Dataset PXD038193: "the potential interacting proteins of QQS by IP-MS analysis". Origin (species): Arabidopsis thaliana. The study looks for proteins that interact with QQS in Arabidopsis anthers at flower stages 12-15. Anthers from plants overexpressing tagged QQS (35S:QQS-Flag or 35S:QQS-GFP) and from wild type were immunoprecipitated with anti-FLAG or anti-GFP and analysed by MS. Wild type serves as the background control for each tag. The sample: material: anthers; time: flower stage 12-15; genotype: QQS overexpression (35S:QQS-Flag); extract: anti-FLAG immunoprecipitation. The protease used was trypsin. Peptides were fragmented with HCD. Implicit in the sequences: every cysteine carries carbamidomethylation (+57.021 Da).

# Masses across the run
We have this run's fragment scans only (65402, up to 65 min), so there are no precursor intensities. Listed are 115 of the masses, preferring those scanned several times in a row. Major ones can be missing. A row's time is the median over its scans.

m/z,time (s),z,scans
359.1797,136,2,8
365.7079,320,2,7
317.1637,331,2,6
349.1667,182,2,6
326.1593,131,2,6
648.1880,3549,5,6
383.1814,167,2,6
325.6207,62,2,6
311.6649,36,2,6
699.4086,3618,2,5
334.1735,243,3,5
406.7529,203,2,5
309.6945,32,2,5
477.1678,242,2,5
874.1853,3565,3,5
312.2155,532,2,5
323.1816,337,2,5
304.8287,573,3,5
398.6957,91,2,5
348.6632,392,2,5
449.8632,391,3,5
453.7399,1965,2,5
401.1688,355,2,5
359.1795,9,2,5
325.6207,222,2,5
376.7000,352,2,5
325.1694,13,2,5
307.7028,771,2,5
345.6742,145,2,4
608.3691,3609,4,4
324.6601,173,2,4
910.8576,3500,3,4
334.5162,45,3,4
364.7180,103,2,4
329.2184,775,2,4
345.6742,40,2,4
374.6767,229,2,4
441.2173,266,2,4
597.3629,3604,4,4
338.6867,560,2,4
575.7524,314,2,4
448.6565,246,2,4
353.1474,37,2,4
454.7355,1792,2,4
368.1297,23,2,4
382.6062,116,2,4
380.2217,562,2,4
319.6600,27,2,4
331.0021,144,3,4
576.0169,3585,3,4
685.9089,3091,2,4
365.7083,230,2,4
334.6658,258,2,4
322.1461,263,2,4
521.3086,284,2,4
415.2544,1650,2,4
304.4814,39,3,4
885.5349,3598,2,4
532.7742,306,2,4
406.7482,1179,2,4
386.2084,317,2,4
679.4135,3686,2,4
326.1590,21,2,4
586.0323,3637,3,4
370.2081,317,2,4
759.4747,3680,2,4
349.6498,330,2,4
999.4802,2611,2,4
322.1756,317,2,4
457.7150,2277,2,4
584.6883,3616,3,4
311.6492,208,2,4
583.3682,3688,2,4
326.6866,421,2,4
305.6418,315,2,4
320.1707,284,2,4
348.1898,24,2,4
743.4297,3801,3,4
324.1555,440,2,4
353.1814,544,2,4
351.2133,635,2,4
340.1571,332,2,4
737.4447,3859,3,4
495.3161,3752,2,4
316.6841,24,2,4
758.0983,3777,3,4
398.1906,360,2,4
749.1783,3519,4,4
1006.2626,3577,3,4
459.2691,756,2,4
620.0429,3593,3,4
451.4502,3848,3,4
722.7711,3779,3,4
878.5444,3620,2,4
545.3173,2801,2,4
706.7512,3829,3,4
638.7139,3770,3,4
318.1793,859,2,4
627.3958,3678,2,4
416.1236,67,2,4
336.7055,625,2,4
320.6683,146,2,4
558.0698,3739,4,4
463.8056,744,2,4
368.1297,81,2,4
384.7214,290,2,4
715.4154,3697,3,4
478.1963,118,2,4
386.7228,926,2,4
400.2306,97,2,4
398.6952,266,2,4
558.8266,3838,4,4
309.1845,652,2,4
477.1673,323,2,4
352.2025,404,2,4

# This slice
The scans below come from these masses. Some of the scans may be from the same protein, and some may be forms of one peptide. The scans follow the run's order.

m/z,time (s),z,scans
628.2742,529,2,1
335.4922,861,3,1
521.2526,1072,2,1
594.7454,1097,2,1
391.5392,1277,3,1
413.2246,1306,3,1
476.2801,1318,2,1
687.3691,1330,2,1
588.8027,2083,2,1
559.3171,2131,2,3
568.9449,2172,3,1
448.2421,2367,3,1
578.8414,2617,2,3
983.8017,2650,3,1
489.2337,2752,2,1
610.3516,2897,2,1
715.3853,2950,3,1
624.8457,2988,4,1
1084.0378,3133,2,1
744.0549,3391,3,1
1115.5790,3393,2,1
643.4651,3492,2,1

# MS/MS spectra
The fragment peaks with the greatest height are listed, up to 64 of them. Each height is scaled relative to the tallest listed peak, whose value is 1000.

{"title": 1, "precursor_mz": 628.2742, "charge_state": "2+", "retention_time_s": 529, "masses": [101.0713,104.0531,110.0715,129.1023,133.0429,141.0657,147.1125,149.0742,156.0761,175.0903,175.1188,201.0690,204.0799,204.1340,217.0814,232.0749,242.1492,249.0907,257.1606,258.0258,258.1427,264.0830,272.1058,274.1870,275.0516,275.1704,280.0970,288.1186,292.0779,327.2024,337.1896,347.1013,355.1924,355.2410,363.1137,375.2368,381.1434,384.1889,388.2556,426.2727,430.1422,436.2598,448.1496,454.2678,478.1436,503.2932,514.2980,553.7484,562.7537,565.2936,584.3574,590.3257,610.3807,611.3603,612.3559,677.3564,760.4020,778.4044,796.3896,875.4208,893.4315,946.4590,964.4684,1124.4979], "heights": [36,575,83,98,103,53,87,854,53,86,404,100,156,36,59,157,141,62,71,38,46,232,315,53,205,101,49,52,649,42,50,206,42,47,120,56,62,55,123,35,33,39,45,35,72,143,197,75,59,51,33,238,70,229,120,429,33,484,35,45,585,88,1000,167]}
Candidate: MCADTSSGATVR, probability 99%
Protein: CCR4-NOT transcription complex subunit 11 (NOT11, B4F7N8)
Fragment matches: 175.1188 y1, 274.1870 y2, 375.2368 y3, 503.2932 y5, 590.3257 y6, 677.3564 y7, 778.4044 y8, 893.4315 y9, 964.4684 y10, 1124.4979 y11, 562.7537 y11++, 292.0779 b2, 363.1137 b3, 478.1436 b4, 257.1606 y2-NH3, 875.4208 y9-H2O, 946.4590 y10-H2O, 553.7484 y11-H2O++, 264.0830 a2, 204.0799 int(CA-CO), 217.0814 int(DT), 232.0749 int(CA), 288.1186 int(ADT), 347.1013 int(CAD), 448.1496 int(CADT), 104.0531 immonium M, 133.0429 immonium C(cam)

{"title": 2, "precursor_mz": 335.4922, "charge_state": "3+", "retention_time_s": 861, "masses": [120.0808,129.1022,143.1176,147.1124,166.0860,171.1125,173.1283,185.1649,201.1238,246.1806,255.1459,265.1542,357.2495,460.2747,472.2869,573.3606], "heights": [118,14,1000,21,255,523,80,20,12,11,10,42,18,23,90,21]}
Candidate: FMELHGDR, probability 60% or other, probability 40%
Protein: Acetyl-coenzyme A carboxylase carboxyl transferase subunit alpha, chloroplastic (CAC3, Q9LD43), if the peptide is right
Fragment matches: 120.0808 immonium F

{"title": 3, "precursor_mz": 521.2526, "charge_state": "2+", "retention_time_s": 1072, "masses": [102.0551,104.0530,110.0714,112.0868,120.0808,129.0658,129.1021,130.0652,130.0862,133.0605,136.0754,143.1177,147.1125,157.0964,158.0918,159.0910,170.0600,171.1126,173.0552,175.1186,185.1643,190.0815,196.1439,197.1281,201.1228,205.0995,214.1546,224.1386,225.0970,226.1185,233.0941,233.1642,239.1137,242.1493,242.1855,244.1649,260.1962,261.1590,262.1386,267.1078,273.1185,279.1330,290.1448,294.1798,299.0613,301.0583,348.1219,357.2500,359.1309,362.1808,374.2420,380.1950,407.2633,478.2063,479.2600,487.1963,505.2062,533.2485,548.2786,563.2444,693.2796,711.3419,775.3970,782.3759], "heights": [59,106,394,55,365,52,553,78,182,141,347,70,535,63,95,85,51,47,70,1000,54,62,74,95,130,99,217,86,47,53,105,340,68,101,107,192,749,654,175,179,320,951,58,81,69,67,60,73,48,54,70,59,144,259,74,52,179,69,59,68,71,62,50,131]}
Candidate: HELVWDDK, probability 99%
Protein: CCR4-NOT transcription complex subunit 11 (NOT11, B4F7N8)
Fragment matches: 147.1125 y1, 262.1386 y2, 563.2444 y4, 775.3970 y6, 267.1078 b2, 380.1950 b3, 479.2600 b4, 129.1021 y1-H2O, 130.0862 y1-NH3, 273.1185 y4-H2O++, 362.1808 b3-H2O, 239.1137 a2, 102.0551 immonium E, 110.0714 immonium H, 159.0910 immonium W

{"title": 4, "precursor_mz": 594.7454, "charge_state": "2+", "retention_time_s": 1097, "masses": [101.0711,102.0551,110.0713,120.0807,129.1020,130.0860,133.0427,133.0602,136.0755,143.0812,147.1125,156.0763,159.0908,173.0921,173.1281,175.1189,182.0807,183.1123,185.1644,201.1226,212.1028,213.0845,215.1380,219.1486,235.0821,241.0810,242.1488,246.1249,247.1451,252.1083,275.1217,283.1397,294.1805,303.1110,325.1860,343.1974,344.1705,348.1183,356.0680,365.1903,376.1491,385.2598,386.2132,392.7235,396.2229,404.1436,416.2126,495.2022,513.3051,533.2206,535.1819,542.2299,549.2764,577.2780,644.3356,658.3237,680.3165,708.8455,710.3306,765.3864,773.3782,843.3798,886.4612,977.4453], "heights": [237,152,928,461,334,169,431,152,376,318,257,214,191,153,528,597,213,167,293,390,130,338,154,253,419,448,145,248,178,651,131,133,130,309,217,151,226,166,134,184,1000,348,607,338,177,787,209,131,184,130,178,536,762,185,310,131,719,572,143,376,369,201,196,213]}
Candidate: no peptide assigned

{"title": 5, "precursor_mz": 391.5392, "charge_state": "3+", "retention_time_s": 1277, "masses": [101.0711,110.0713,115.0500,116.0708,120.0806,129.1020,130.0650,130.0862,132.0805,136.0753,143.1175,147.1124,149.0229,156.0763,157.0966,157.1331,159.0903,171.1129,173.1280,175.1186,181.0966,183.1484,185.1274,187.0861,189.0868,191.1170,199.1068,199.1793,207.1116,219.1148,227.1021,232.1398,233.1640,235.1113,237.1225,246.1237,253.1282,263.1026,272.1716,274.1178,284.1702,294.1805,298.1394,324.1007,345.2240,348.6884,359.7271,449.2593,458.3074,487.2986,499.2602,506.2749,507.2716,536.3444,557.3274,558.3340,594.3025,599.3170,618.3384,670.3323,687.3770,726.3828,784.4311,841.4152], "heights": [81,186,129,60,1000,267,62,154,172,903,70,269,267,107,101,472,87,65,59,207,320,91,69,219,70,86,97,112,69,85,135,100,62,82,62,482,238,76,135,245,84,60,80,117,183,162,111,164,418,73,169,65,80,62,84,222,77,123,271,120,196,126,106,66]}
Candidate: AIFDNISQHK, probability 99%
Protein: Butanoate--CoA ligase AAE1 (AAE1, F4HUK6)
Fragment matches: 147.1124 y1, 284.1702 y2, 499.2602 y4, 726.3828 y6, 841.4152 y7, 185.1274 b2, 129.1020 y1-H2O, 130.0862 y1-NH3, 157.1331 a2, 101.0711 immonium Q, 110.0713 immonium H, 120.0806 immonium F

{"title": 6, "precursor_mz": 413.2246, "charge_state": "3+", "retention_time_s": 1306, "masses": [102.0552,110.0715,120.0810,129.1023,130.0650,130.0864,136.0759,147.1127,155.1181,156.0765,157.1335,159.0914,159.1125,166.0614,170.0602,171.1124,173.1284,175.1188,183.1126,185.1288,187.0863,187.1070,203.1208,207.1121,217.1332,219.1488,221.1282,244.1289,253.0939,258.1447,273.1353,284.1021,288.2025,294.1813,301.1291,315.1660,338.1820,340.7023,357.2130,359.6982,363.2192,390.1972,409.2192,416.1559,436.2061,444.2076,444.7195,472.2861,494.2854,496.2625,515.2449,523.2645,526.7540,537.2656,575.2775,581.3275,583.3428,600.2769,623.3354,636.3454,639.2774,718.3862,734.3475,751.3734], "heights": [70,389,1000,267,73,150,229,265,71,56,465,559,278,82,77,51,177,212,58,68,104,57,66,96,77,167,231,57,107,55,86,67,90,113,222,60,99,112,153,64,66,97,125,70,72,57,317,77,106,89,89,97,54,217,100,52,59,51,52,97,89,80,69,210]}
Candidate: VFSSVHSTVFK, probability 99%
Protein: Deoxyhypusine synthase (DHS, Q9FI94)
Fragment matches: 147.1127 y1, 294.1813 y2, 581.3275 y5, 718.3862 y6, 359.6982 y6++, 496.2625 y9++, 129.1023 y1-H2O, 130.0864 y1-NH3, 219.1488 a2, 110.0715 immonium H, 120.0810 immonium F
Further peaks fit a co-eluting peptide: ALYHDLNAYR/3 at m/z 412.54, with 175.1188 y1, 185.1288 b2, 338.1820 y2, 409.2192 y3, 523.2645 y4, 600.2769 b5, 636.3454 y5, 751.3734 y6

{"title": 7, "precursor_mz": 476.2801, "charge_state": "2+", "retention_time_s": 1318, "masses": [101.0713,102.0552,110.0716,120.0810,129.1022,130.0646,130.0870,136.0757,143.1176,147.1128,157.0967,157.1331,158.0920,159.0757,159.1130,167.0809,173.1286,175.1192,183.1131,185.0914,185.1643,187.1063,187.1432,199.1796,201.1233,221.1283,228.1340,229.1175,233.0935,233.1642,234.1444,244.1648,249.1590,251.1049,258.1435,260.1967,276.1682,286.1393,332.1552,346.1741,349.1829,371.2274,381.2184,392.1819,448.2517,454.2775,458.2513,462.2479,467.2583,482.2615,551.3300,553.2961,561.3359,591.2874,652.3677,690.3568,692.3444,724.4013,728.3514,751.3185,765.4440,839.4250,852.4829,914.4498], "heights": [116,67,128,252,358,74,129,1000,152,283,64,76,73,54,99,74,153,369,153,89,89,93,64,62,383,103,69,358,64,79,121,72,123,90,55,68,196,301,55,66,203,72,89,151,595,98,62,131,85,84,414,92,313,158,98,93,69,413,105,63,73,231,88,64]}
Candidate: VSIVYGSVK, probability 80% or other, probability 20%
Protein: Butanoate--CoA ligase AAE1 (AAE1, F4HUK6), if the peptide is right
Fragment matches: 147.1128 y1, 553.2961 y5, 652.3677 y6, 765.4440 y7, 852.4829 y8, 187.1063 b2, 129.1022 y1-H2O, 130.0870 y1-NH3, 159.1130 a2, 136.0757 immonium Y

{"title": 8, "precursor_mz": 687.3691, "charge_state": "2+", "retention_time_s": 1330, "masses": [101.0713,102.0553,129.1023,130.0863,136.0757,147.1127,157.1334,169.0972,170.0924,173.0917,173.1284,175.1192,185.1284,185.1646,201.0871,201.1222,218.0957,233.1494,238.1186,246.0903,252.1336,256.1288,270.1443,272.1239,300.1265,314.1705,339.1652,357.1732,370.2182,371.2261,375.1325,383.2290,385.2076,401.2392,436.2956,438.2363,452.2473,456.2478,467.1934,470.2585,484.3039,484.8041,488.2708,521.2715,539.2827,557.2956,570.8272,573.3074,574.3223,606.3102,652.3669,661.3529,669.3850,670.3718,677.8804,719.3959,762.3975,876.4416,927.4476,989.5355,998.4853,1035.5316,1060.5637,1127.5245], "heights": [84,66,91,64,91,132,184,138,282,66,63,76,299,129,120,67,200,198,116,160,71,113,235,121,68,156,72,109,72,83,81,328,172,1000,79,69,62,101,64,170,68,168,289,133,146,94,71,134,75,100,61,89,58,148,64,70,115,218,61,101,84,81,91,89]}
Candidate: IAEALNTSGLQEK, probability 99%
Protein: Acetyl-coenzyme A carboxylase carboxyl transferase subunit alpha, chloroplastic (CAC3, Q9LD43)
Fragment matches: 147.1127 y1, 574.3223 y5, 661.3529 y6, 762.3975 y7, 876.4416 y8, 1060.5637 y10, 185.1284 b2, 314.1705 b3, 385.2076 b4, 129.1023 y1-H2O, 130.0863 y1-NH3, 557.2956 y5-NH3, 157.1334 a2, 272.1239 int(AEA), 101.0713 immonium Q, 102.0553 immonium E

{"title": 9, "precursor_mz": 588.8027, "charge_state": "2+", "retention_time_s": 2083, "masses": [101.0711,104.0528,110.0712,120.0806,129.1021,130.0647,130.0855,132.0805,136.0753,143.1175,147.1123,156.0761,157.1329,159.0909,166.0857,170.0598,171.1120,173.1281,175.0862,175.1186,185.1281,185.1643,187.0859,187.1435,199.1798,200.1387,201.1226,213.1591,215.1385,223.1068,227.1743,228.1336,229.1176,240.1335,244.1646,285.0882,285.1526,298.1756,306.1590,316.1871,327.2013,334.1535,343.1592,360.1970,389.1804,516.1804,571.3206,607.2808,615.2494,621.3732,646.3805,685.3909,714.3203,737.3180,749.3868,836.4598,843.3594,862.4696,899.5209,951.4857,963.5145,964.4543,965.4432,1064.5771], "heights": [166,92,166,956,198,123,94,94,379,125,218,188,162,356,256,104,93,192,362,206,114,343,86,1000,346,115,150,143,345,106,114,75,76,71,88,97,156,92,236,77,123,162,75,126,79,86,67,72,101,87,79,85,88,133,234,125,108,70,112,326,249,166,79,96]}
Candidate: LVNLFDDGQR, probability 98%
Protein: hypothetical protein (At1g15060, A0A384L9K6)
Fragment matches: 175.1186 y1, 360.1970 y3, 737.3180 y6, 213.1591 b2, 327.2013 b3, 185.1643 a2, 101.0711 immonium Q, 120.0806 immonium F

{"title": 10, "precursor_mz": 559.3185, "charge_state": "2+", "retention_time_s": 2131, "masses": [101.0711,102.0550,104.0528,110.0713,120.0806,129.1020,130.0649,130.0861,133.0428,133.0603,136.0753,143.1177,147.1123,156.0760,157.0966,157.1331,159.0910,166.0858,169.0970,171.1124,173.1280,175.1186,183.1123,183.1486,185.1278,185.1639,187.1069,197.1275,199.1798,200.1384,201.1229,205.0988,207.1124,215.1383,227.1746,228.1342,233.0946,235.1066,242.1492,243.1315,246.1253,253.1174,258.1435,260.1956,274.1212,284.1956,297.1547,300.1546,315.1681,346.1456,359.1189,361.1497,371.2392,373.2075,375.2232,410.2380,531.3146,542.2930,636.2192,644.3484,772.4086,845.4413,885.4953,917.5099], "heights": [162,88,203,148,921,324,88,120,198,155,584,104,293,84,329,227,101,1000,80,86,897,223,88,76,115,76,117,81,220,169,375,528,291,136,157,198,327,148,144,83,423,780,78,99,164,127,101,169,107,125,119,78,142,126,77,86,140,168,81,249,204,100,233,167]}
Candidate: TVCLIGVVEK, probability 99%
Protein: At5g12410 (At5g12410, Q94CK1)
Fragment matches: 147.1123 y1, 375.2232 y3, 531.3146 y5, 917.5099 y8, 201.1229 b2, 361.1497 b3, 644.3484 b6, 129.1020 y1-H2O, 130.0861 y1-NH3, 258.1435 y2-H2O, 183.1123 b2-H2O, 173.1280 a2, 102.0550 immonium E, 133.0428 immonium C(cam)

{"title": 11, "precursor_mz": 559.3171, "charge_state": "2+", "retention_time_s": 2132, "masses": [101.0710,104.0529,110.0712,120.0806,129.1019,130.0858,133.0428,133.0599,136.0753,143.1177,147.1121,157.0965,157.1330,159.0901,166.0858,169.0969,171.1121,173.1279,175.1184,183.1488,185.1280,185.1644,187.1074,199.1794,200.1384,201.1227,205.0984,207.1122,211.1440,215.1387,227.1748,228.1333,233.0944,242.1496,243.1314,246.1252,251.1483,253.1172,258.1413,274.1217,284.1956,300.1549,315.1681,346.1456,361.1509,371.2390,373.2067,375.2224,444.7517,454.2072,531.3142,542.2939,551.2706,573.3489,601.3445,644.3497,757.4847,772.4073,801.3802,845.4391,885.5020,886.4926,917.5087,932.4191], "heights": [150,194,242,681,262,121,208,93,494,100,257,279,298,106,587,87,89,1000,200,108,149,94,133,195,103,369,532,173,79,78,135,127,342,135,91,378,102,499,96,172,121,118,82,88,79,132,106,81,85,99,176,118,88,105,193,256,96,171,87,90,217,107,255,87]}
Same precursor as scan 10 and at about the same time. Recurring here: that scan's b2, b3, b6, y1, y3, y5 and y8.
Candidate: TVCLIGVVEK, probability 99%
Protein: At5g12410 (At5g12410, Q94CK1)
Fragment matches: 147.1121 y1, 375.2224 y3, 531.3142 y5, 757.4847 y7, 917.5087 y8, 201.1227 b2, 361.1509 b3, 644.3497 b6, 129.1019 y1-H2O, 130.0858 y1-NH3, 258.1413 y2-H2O, 173.1279 a2, 284.1956 int(LIG), 133.0428 immonium C(cam)

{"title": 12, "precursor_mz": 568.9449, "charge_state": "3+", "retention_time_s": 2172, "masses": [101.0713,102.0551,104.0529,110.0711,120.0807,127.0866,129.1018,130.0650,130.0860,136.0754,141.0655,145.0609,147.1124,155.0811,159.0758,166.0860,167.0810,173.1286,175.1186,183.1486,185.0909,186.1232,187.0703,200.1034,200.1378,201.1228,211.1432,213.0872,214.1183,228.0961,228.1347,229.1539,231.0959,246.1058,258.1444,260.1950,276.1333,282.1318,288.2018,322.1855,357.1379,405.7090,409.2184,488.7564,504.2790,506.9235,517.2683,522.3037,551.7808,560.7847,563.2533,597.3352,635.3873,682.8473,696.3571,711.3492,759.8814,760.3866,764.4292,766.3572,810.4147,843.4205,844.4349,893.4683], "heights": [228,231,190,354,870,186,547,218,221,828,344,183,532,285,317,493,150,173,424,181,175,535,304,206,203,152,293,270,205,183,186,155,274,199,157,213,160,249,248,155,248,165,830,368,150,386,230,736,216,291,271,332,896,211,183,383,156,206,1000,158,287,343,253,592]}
Candidate: ADPGPSSHIFADYSLK, probability 90%
Protein: CCR4-NOT transcription complex subunit 11 (NOT11, B4F7N8)
Fragment matches: 147.1124 y1, 260.1950 y2, 696.3571 y6, 843.4205 y7, 682.8473 y12++, 711.3492 y13++, 759.8814 y14++, 506.9235 y14+++, 187.0703 b2, 129.1018 y1-H2O, 130.0860 y1-NH3, 159.0758 a2, 563.2533 int(PGPSSH), 110.0711 immonium H, 120.0807 immonium F, 136.0754 immonium Y, 760.3866 y14++ M+1
Further peaks fit a co-eluting peptide: SGTEELLSFR/2 at m/z 569.79, with 145.0609 b2, 175.1186 y1, 246.1058 b3, 322.1855 y2, 409.2184 y3, 522.3037 y4, 635.3873 y5, 764.4292 y6, 893.4683 y7

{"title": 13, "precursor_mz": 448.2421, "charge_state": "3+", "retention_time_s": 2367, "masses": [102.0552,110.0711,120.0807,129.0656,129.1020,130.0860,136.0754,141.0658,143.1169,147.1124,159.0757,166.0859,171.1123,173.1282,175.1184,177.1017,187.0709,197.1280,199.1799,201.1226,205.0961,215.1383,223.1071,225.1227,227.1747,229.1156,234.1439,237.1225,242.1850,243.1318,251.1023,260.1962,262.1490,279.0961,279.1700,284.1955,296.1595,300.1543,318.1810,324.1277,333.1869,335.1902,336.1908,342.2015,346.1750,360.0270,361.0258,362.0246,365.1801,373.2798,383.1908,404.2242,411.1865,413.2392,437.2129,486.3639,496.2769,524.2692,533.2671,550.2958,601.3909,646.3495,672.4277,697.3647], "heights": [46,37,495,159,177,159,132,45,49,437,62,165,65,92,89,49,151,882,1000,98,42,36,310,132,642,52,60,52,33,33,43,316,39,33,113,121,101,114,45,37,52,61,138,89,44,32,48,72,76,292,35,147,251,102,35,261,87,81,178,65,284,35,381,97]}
Candidate: EHGLLFLEASAR, probability 90%
Protein: Ras-related protein RABB1b (RABB1B, Q38922)
Fragment matches: 175.1184 y1, 333.1869 y3, 404.2242 y4, 533.2671 y5, 646.3495 y6, 324.1277 b3, 437.2129 b4, 550.2958 b5, 697.3647 b6, 102.0552 a1, 110.0711 immonium H, 120.0807 immonium F

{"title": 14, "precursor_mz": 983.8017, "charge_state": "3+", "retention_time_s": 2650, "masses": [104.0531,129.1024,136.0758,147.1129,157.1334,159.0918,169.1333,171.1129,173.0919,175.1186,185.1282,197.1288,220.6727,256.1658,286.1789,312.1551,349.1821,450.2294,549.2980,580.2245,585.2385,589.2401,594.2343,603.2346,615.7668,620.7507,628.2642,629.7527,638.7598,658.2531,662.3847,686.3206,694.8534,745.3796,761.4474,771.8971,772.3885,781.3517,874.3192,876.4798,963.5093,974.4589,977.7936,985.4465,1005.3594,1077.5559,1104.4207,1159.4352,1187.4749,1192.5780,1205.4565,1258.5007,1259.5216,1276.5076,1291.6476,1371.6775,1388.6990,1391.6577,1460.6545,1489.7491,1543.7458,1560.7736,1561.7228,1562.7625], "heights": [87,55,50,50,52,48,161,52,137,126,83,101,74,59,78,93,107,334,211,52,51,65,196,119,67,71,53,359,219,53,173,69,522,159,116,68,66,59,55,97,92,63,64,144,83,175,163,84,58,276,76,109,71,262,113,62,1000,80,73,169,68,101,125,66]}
Candidate: GTMCAHTDMVTAIATPVDNSDVIVTSSR, probability 99%
Protein: Small ribosomal subunit protein RACK1y (RACK1B, Q9C4Z6)
Fragment matches: 175.1186 y1, 349.1821 y3, 450.2294 y4, 549.2980 y5, 662.3847 y6, 761.4474 y7, 876.4798 y8, 963.5093 y9, 1077.5559 y10, 1192.5780 y11, 1291.6476 y12, 1388.6990 y13, 694.8534 y13++, 1489.7491 y14, 745.3796 y14++, 1560.7736 y15, 658.2531 b6, 874.3192 b8, 1005.3594 b9, 1104.4207 b10, 1205.4565 b11, 603.2346 b11++, 1276.5076 b12, 638.7598 b12++, 781.3517 b15++, 1371.6775 y13-NH3, 1543.7458 y15-NH3, 771.8971 y15-H2O++, 772.3885 y15-NH3++, 1187.4749 b11-H2O, 594.2343 b11-H2O++, 1258.5007 b12-H2O, 629.7527 b12-H2O++, 977.7936 parent-H2O+++, 157.1334 int(AI-CO), 169.1333 int(PV-CO), 173.0919 int(TA), 185.1282 int(AI), 197.1288 int(PV), 256.1658 int(AIA), 312.1551 int(PVD), 104.0531 immonium M

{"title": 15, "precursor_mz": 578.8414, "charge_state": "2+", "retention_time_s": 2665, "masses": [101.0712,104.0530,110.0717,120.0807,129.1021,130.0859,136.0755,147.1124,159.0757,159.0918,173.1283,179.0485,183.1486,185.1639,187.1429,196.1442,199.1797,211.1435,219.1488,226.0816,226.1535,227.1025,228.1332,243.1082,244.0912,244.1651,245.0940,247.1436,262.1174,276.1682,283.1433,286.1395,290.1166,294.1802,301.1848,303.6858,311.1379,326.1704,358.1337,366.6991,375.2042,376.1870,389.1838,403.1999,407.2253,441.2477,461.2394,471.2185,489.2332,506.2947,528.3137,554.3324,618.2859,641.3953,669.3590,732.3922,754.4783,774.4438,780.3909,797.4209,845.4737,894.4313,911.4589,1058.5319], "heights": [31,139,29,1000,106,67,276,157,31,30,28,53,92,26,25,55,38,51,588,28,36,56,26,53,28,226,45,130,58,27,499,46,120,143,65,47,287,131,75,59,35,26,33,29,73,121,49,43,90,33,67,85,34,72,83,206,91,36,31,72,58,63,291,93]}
Candidate: TGMIILGGGLPK, probability 99%
Protein: Deoxyhypusine synthase (DHS, Q9FI94)
Fragment matches: 147.1124 y1, 244.1651 y2, 528.3137 y6, 641.3953 y7, 754.4783 y8, 159.0757 b2, 290.1166 b3, 403.1999 b4, 129.1021 y1-H2O, 130.0859 y1-NH3, 226.1535 y2-H2O, 262.1174 a3, 375.2042 a4, 104.0530 immonium M
Further peaks fit a co-eluting peptide: VFNQDLFFK/2 at m/z 579.30, with 247.1436 b2, 294.1802 y2, 441.2477 y3, 554.3324 y4, 669.3590 y5, 797.4209 y6, 911.4589 y7, 1058.5319 y8

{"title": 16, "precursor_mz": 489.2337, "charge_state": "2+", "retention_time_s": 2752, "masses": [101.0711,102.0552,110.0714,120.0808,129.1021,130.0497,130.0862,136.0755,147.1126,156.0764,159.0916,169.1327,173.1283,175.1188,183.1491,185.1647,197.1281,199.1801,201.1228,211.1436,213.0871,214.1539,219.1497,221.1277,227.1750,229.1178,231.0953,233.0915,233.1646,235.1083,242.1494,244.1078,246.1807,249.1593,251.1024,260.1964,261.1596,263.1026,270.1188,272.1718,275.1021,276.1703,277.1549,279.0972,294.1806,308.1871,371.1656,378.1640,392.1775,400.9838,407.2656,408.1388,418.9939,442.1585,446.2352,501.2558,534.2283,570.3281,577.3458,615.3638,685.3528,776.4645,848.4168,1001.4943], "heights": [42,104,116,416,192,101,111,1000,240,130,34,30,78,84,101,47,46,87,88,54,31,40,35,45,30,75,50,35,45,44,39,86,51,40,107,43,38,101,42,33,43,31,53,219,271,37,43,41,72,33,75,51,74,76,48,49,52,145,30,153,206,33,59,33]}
Candidate: (ac)-SYDYLFK, probability 99%
Protein: Ras-related protein RABB1b (RABB1B, Q38922)
Fragment matches: 147.1126 y1, 294.1806 y2, 407.2656 y3, 570.3281 y4, 685.3528 y5, 848.4168 y6, 130.0497 b1, 408.1388 b3, 129.1021 y1-H2O, 130.0862 y1-NH3, 276.1703 y2-H2O, 277.1549 y2-NH3, 275.1021 b2-H2O, 102.0552 a1, 233.1646 int(LF-CO), 251.1024 int(YD-CO), 261.1596 int(LF), 279.0972 int(YD), 442.1585 int(YDY), 120.0808 immonium F, 136.0755 immonium Y

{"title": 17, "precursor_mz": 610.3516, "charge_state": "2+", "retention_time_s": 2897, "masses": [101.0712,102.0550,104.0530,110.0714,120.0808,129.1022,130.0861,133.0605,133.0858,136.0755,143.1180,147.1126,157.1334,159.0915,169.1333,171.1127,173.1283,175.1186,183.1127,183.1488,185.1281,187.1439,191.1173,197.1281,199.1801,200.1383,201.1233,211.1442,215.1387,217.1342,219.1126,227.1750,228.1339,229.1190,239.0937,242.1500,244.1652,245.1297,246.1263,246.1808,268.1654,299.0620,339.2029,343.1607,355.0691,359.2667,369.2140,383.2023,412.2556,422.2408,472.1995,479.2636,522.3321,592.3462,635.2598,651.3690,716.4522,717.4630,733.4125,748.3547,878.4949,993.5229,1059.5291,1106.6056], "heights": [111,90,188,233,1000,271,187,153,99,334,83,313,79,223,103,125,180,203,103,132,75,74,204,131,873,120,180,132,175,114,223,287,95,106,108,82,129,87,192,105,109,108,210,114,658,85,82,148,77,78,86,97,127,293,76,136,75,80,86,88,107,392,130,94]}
Candidate: LLDNIEYLVK, probability 99%
Protein: Cyclin-H1-1 (CYCH1-1, Q8W5S1)
Fragment matches: 147.1126 y1, 246.1808 y2, 359.2667 y3, 522.3321 y4, 651.3690 y5, 878.4949 y7, 993.5229 y8, 1106.6056 y9, 227.1750 b2, 129.1022 y1-H2O, 130.0861 y1-NH3, 199.1801 a2, 343.1607 int(LDN), 472.1995 int(DNIE), 102.0550 immonium E, 136.0755 immonium Y

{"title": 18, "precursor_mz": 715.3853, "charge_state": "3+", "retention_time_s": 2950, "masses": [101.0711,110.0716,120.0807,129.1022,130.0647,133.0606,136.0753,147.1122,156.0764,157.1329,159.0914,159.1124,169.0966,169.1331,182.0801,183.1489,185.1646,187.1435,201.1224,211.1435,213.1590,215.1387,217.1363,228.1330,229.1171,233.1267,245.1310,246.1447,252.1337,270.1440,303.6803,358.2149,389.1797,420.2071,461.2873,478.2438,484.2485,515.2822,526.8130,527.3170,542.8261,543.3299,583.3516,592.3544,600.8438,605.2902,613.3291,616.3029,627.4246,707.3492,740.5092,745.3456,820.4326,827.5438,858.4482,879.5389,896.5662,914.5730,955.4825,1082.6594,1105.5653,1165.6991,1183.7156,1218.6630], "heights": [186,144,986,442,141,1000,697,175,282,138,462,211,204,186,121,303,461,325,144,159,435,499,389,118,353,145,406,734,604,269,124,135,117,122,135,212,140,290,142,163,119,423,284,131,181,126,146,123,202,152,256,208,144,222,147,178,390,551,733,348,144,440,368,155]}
Candidate: AIKPLVEQYFPIETENPR, probability 90%
Protein: At5g12410 (At5g12410, Q94CK1)
Fragment matches: 616.3029 y5, 745.3456 y6, 955.4825 y8, 478.2438 y8++, 157.1329 a2, 101.0711 immonium Q, 120.0807 immonium F, 136.0753 immonium Y

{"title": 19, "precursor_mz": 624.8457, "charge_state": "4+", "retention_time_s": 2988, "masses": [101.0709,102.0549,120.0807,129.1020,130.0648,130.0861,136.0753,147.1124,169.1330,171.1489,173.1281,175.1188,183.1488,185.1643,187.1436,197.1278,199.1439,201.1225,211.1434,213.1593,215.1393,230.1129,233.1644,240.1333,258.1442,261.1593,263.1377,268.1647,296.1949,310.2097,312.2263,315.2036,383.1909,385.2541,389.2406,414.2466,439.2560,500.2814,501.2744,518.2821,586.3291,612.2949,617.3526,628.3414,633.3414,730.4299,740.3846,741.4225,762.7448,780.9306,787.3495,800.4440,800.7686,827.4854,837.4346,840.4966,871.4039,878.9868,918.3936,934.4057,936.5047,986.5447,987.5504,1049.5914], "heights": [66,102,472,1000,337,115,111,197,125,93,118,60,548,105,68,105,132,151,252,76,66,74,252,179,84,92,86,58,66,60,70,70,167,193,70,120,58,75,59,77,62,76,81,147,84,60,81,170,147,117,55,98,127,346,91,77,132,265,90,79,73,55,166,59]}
Candidate: PLGDTQKPVTLDFEKPLVELEK, probability 99%
Protein: Acetyl-coenzyme A carboxylase carboxyl transferase subunit alpha, chloroplastic (CAC3, Q9LD43)
Fragment matches: 147.1124 y1, 389.2406 y3, 518.2821 y4, 617.3526 y5, 730.4299 y6, 827.4854 y7, 414.2466 y7++, 780.9306 y13++, 878.9868 y15++, 586.3291 y15+++, 762.7448 y20+++, 800.4440 y21+++, 211.1434 b2, 268.1647 b3, 383.1909 b4, 612.2949 b6, 740.3846 b7, 837.4346 b8, 936.5047 b9, 633.3414 b12++, 129.1020 y1-H2O, 130.0861 y1-NH3, 258.1442 y2-H2O, 183.1488 a2, 169.1330 int(PV-CO), 173.1281 int(VT-CO), 185.1643 int(LV-CO), 187.1436 int(TL-CO), 197.1278 int(PV), 201.1225 int(VT), 213.1593 int(LV), 215.1393 int(TL), 230.1129 int(TQ), 310.2097 int(PLV), 439.2560 int(PLVE), 101.0709 immonium Q, 102.0549 immonium E, 120.0807 immonium F

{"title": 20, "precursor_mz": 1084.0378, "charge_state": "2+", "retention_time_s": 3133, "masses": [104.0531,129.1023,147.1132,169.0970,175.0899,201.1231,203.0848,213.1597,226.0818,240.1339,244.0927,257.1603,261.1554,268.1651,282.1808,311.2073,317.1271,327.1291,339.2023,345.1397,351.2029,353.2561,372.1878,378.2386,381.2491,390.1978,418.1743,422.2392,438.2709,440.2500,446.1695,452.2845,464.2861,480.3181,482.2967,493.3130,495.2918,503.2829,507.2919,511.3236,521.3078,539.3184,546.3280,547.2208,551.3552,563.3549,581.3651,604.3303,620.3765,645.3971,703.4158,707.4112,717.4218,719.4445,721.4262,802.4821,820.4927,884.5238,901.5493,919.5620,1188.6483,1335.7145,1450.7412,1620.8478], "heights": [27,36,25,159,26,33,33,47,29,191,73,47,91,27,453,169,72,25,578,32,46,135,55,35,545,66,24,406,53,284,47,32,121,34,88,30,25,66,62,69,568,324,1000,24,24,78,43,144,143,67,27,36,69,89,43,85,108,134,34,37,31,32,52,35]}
Candidate: MANETGLDFTEQIITLENK, probability 90%
Protein: Acetyl-coenzyme A carboxylase carboxyl transferase subunit alpha, chloroplastic (CAC3, Q9LD43)
Fragment matches: 147.1132 y1, 261.1554 y2, 390.1978 y3, 503.2829 y4, 604.3303 y5, 1188.6483 y10, 1335.7145 y11, 1450.7412 y12, 1620.8478 y14, 203.0848 b2, 317.1271 b3, 446.1695 b4, 547.2208 b5, 129.1023 y1-H2O, 372.1878 y3-H2O, 175.0899 a2, 418.1743 a4, 104.0531 immonium M

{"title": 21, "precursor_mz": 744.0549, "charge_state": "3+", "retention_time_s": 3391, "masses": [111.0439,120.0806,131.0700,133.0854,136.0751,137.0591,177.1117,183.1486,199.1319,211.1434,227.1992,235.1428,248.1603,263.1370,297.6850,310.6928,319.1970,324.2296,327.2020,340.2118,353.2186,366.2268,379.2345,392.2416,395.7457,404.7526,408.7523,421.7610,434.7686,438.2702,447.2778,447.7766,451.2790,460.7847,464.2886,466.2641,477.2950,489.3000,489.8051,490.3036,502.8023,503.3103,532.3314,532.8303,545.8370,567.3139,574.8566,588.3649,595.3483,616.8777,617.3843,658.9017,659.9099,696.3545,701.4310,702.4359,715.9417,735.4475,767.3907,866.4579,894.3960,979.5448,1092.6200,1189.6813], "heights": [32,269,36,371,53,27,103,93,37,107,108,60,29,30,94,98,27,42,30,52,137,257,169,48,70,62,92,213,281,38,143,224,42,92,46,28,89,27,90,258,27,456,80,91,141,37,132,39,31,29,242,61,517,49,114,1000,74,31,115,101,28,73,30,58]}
Candidate: VYCDATIAFPLLVAETFATK, probability 90%
Protein: Deoxyhypusine synthase (DHS, Q9FI94)
Fragment matches: 248.1603 y2, 319.1970 y3, 466.2641 y4, 567.3139 y5, 696.3545 y6, 767.3907 y7, 866.4579 y8, 979.5448 y9, 1092.6200 y10, 1189.6813 y11, 595.3483 y11++, 263.1370 b2, 894.3960 b8, 235.1428 a2, 120.0806 immonium F, 136.0751 immonium Y

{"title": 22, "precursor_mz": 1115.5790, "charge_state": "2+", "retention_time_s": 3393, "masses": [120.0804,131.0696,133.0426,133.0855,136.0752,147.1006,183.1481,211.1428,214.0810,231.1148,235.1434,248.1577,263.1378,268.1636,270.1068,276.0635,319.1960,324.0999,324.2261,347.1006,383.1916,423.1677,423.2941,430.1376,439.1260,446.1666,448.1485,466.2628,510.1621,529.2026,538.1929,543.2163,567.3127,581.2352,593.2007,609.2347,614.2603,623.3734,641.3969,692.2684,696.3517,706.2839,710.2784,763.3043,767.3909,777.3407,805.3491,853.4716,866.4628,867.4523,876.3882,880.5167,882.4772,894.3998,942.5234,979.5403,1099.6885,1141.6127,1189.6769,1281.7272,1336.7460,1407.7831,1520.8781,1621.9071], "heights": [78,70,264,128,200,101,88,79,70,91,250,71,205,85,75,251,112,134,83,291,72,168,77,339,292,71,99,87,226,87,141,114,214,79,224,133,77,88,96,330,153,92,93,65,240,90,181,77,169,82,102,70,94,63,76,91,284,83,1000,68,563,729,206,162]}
The same neutral mass as scan 21, at another charge and at about the same time. Recurring here: that scan's y3, y4, y5, y6, y7, y8, y9 and y11.
Candidate: VYCDATIAFPLLVAETFATK, probability 99%
Protein: Deoxyhypusine synthase (DHS, Q9FI94)
Fragment matches: 248.1577 y2, 319.1960 y3, 466.2628 y4, 567.3127 y5, 696.3517 y6, 767.3909 y7, 866.4628 y8, 979.5403 y9, 1189.6769 y11, 1336.7460 y12, 1407.7831 y13, 1520.8781 y14, 1621.9071 y15, 263.1378 b2, 423.1677 b3, 538.1929 b4, 609.2347 b5, 710.2784 b6, 894.3998 b8, 692.2684 b6-H2O, 805.3491 b7-H2O, 876.3882 b8-H2O, 235.1434 a2, 581.2352 a5, 183.1481 int(PL-CO), 211.1428 int(PL), 276.0635 int(CD), 324.0999 int(YC), 324.2261 int(PLL), 347.1006 int(CDA), 423.2941 int(PLLV), 439.1260 int(YCD), 448.1485 int(CDAT), 510.1621 int(YCDA), 623.3734 int(PLLVAE), 120.0804 immonium F, 133.0426 immonium C(cam), 136.0752 immonium Y

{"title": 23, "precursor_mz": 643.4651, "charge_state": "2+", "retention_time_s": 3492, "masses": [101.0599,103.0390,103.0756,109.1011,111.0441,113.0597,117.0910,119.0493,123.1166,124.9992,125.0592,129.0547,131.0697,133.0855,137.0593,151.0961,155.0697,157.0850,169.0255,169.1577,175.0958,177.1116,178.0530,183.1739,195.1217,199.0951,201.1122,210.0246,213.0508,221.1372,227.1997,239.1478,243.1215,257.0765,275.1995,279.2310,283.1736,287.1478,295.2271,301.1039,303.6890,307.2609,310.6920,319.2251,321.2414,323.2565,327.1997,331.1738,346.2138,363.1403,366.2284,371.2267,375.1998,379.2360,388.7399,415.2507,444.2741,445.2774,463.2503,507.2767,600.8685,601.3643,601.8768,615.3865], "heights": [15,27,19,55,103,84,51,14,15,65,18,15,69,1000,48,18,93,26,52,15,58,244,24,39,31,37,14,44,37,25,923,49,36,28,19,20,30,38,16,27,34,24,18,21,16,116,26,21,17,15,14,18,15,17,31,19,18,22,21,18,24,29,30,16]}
Candidate: not identified

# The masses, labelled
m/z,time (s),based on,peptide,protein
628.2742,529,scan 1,MCADTSSGATVR,NOT11
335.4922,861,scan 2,FMELHGDR (uncertain),"CAC3, if the peptide is right"
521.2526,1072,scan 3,HELVWDDK,NOT11
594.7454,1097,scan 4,unassigned,-
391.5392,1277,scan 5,AIFDNISQHK,AAE1
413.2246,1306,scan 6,VFSSVHSTVFK,DHS
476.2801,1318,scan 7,VSIVYGSVK (uncertain),"AAE1, if the peptide is right"
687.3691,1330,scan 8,IAEALNTSGLQEK,CAC3
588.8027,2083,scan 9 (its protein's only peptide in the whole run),LVNLFDDGQR,hypothetical protein (A0A384L9K6) (rests on one peptide)
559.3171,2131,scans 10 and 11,TVCLIGVVEK,At5g12410 (Q94CK1)
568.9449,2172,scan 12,ADPGPSSHIFADYSLK,NOT11
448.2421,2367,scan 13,EHGLLFLEASAR,RABB1B
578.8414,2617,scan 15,TGMIILGGGLPK,DHS
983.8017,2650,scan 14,GTMCAHTDMVTAIATPVDNSDVIVTSSR,RACK1B
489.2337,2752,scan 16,(ac)-SYDYLFK,RABB1B
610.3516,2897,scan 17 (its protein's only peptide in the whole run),LLDNIEYLVK,CYCH1-1 (rests on one peptide)
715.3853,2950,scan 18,AIKPLVEQYFPIETENPR,At5g12410 (Q94CK1)
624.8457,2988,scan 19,PLGDTQKPVTLDFEKPLVELEK,CAC3
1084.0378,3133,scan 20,MANETGLDFTEQIITLENK,CAC3
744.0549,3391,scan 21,VYCDATIAFPLLVAETFATK,DHS
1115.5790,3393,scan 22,VYCDATIAFPLLVAETFATK,DHS
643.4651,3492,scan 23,unassigned,-

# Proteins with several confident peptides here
- Scans 1, 3 and 12: 3 peptides of CCR4-NOT transcription complex subunit 11 (NOT11, B4F7N8). These scans cover residues 156-171 and 249-268 of its 442 residues.
- Scans 6, 15, 21 and 22: 3 peptides of Deoxyhypusine synthase (DHS, Q9FI94). These scans cover residues 6-16, 277-288 and 340-359 of its 368 residues.
- Scans 8, 19 and 20: 3 peptides of Acetyl-coenzyme A carboxylase carboxyl transferase subunit alpha, chloroplastic (CAC3, Q9LD43). These scans cover residues 88-109, 117-135 and 710-722 of its 769 residues. Scan 2 may belong here too.
- Scans 10, 11 and 18: 2 peptides of At5g12410 (At5g12410, Q94CK1). These scans cover residues 285-302 and 351-360 of its 376 residues.
- Scans 13 and 16: 2 peptides of Ras-related protein RABB1b (RABB1B, Q38922). These scans cover residues 2-8 and 140-151 of its 211 residues.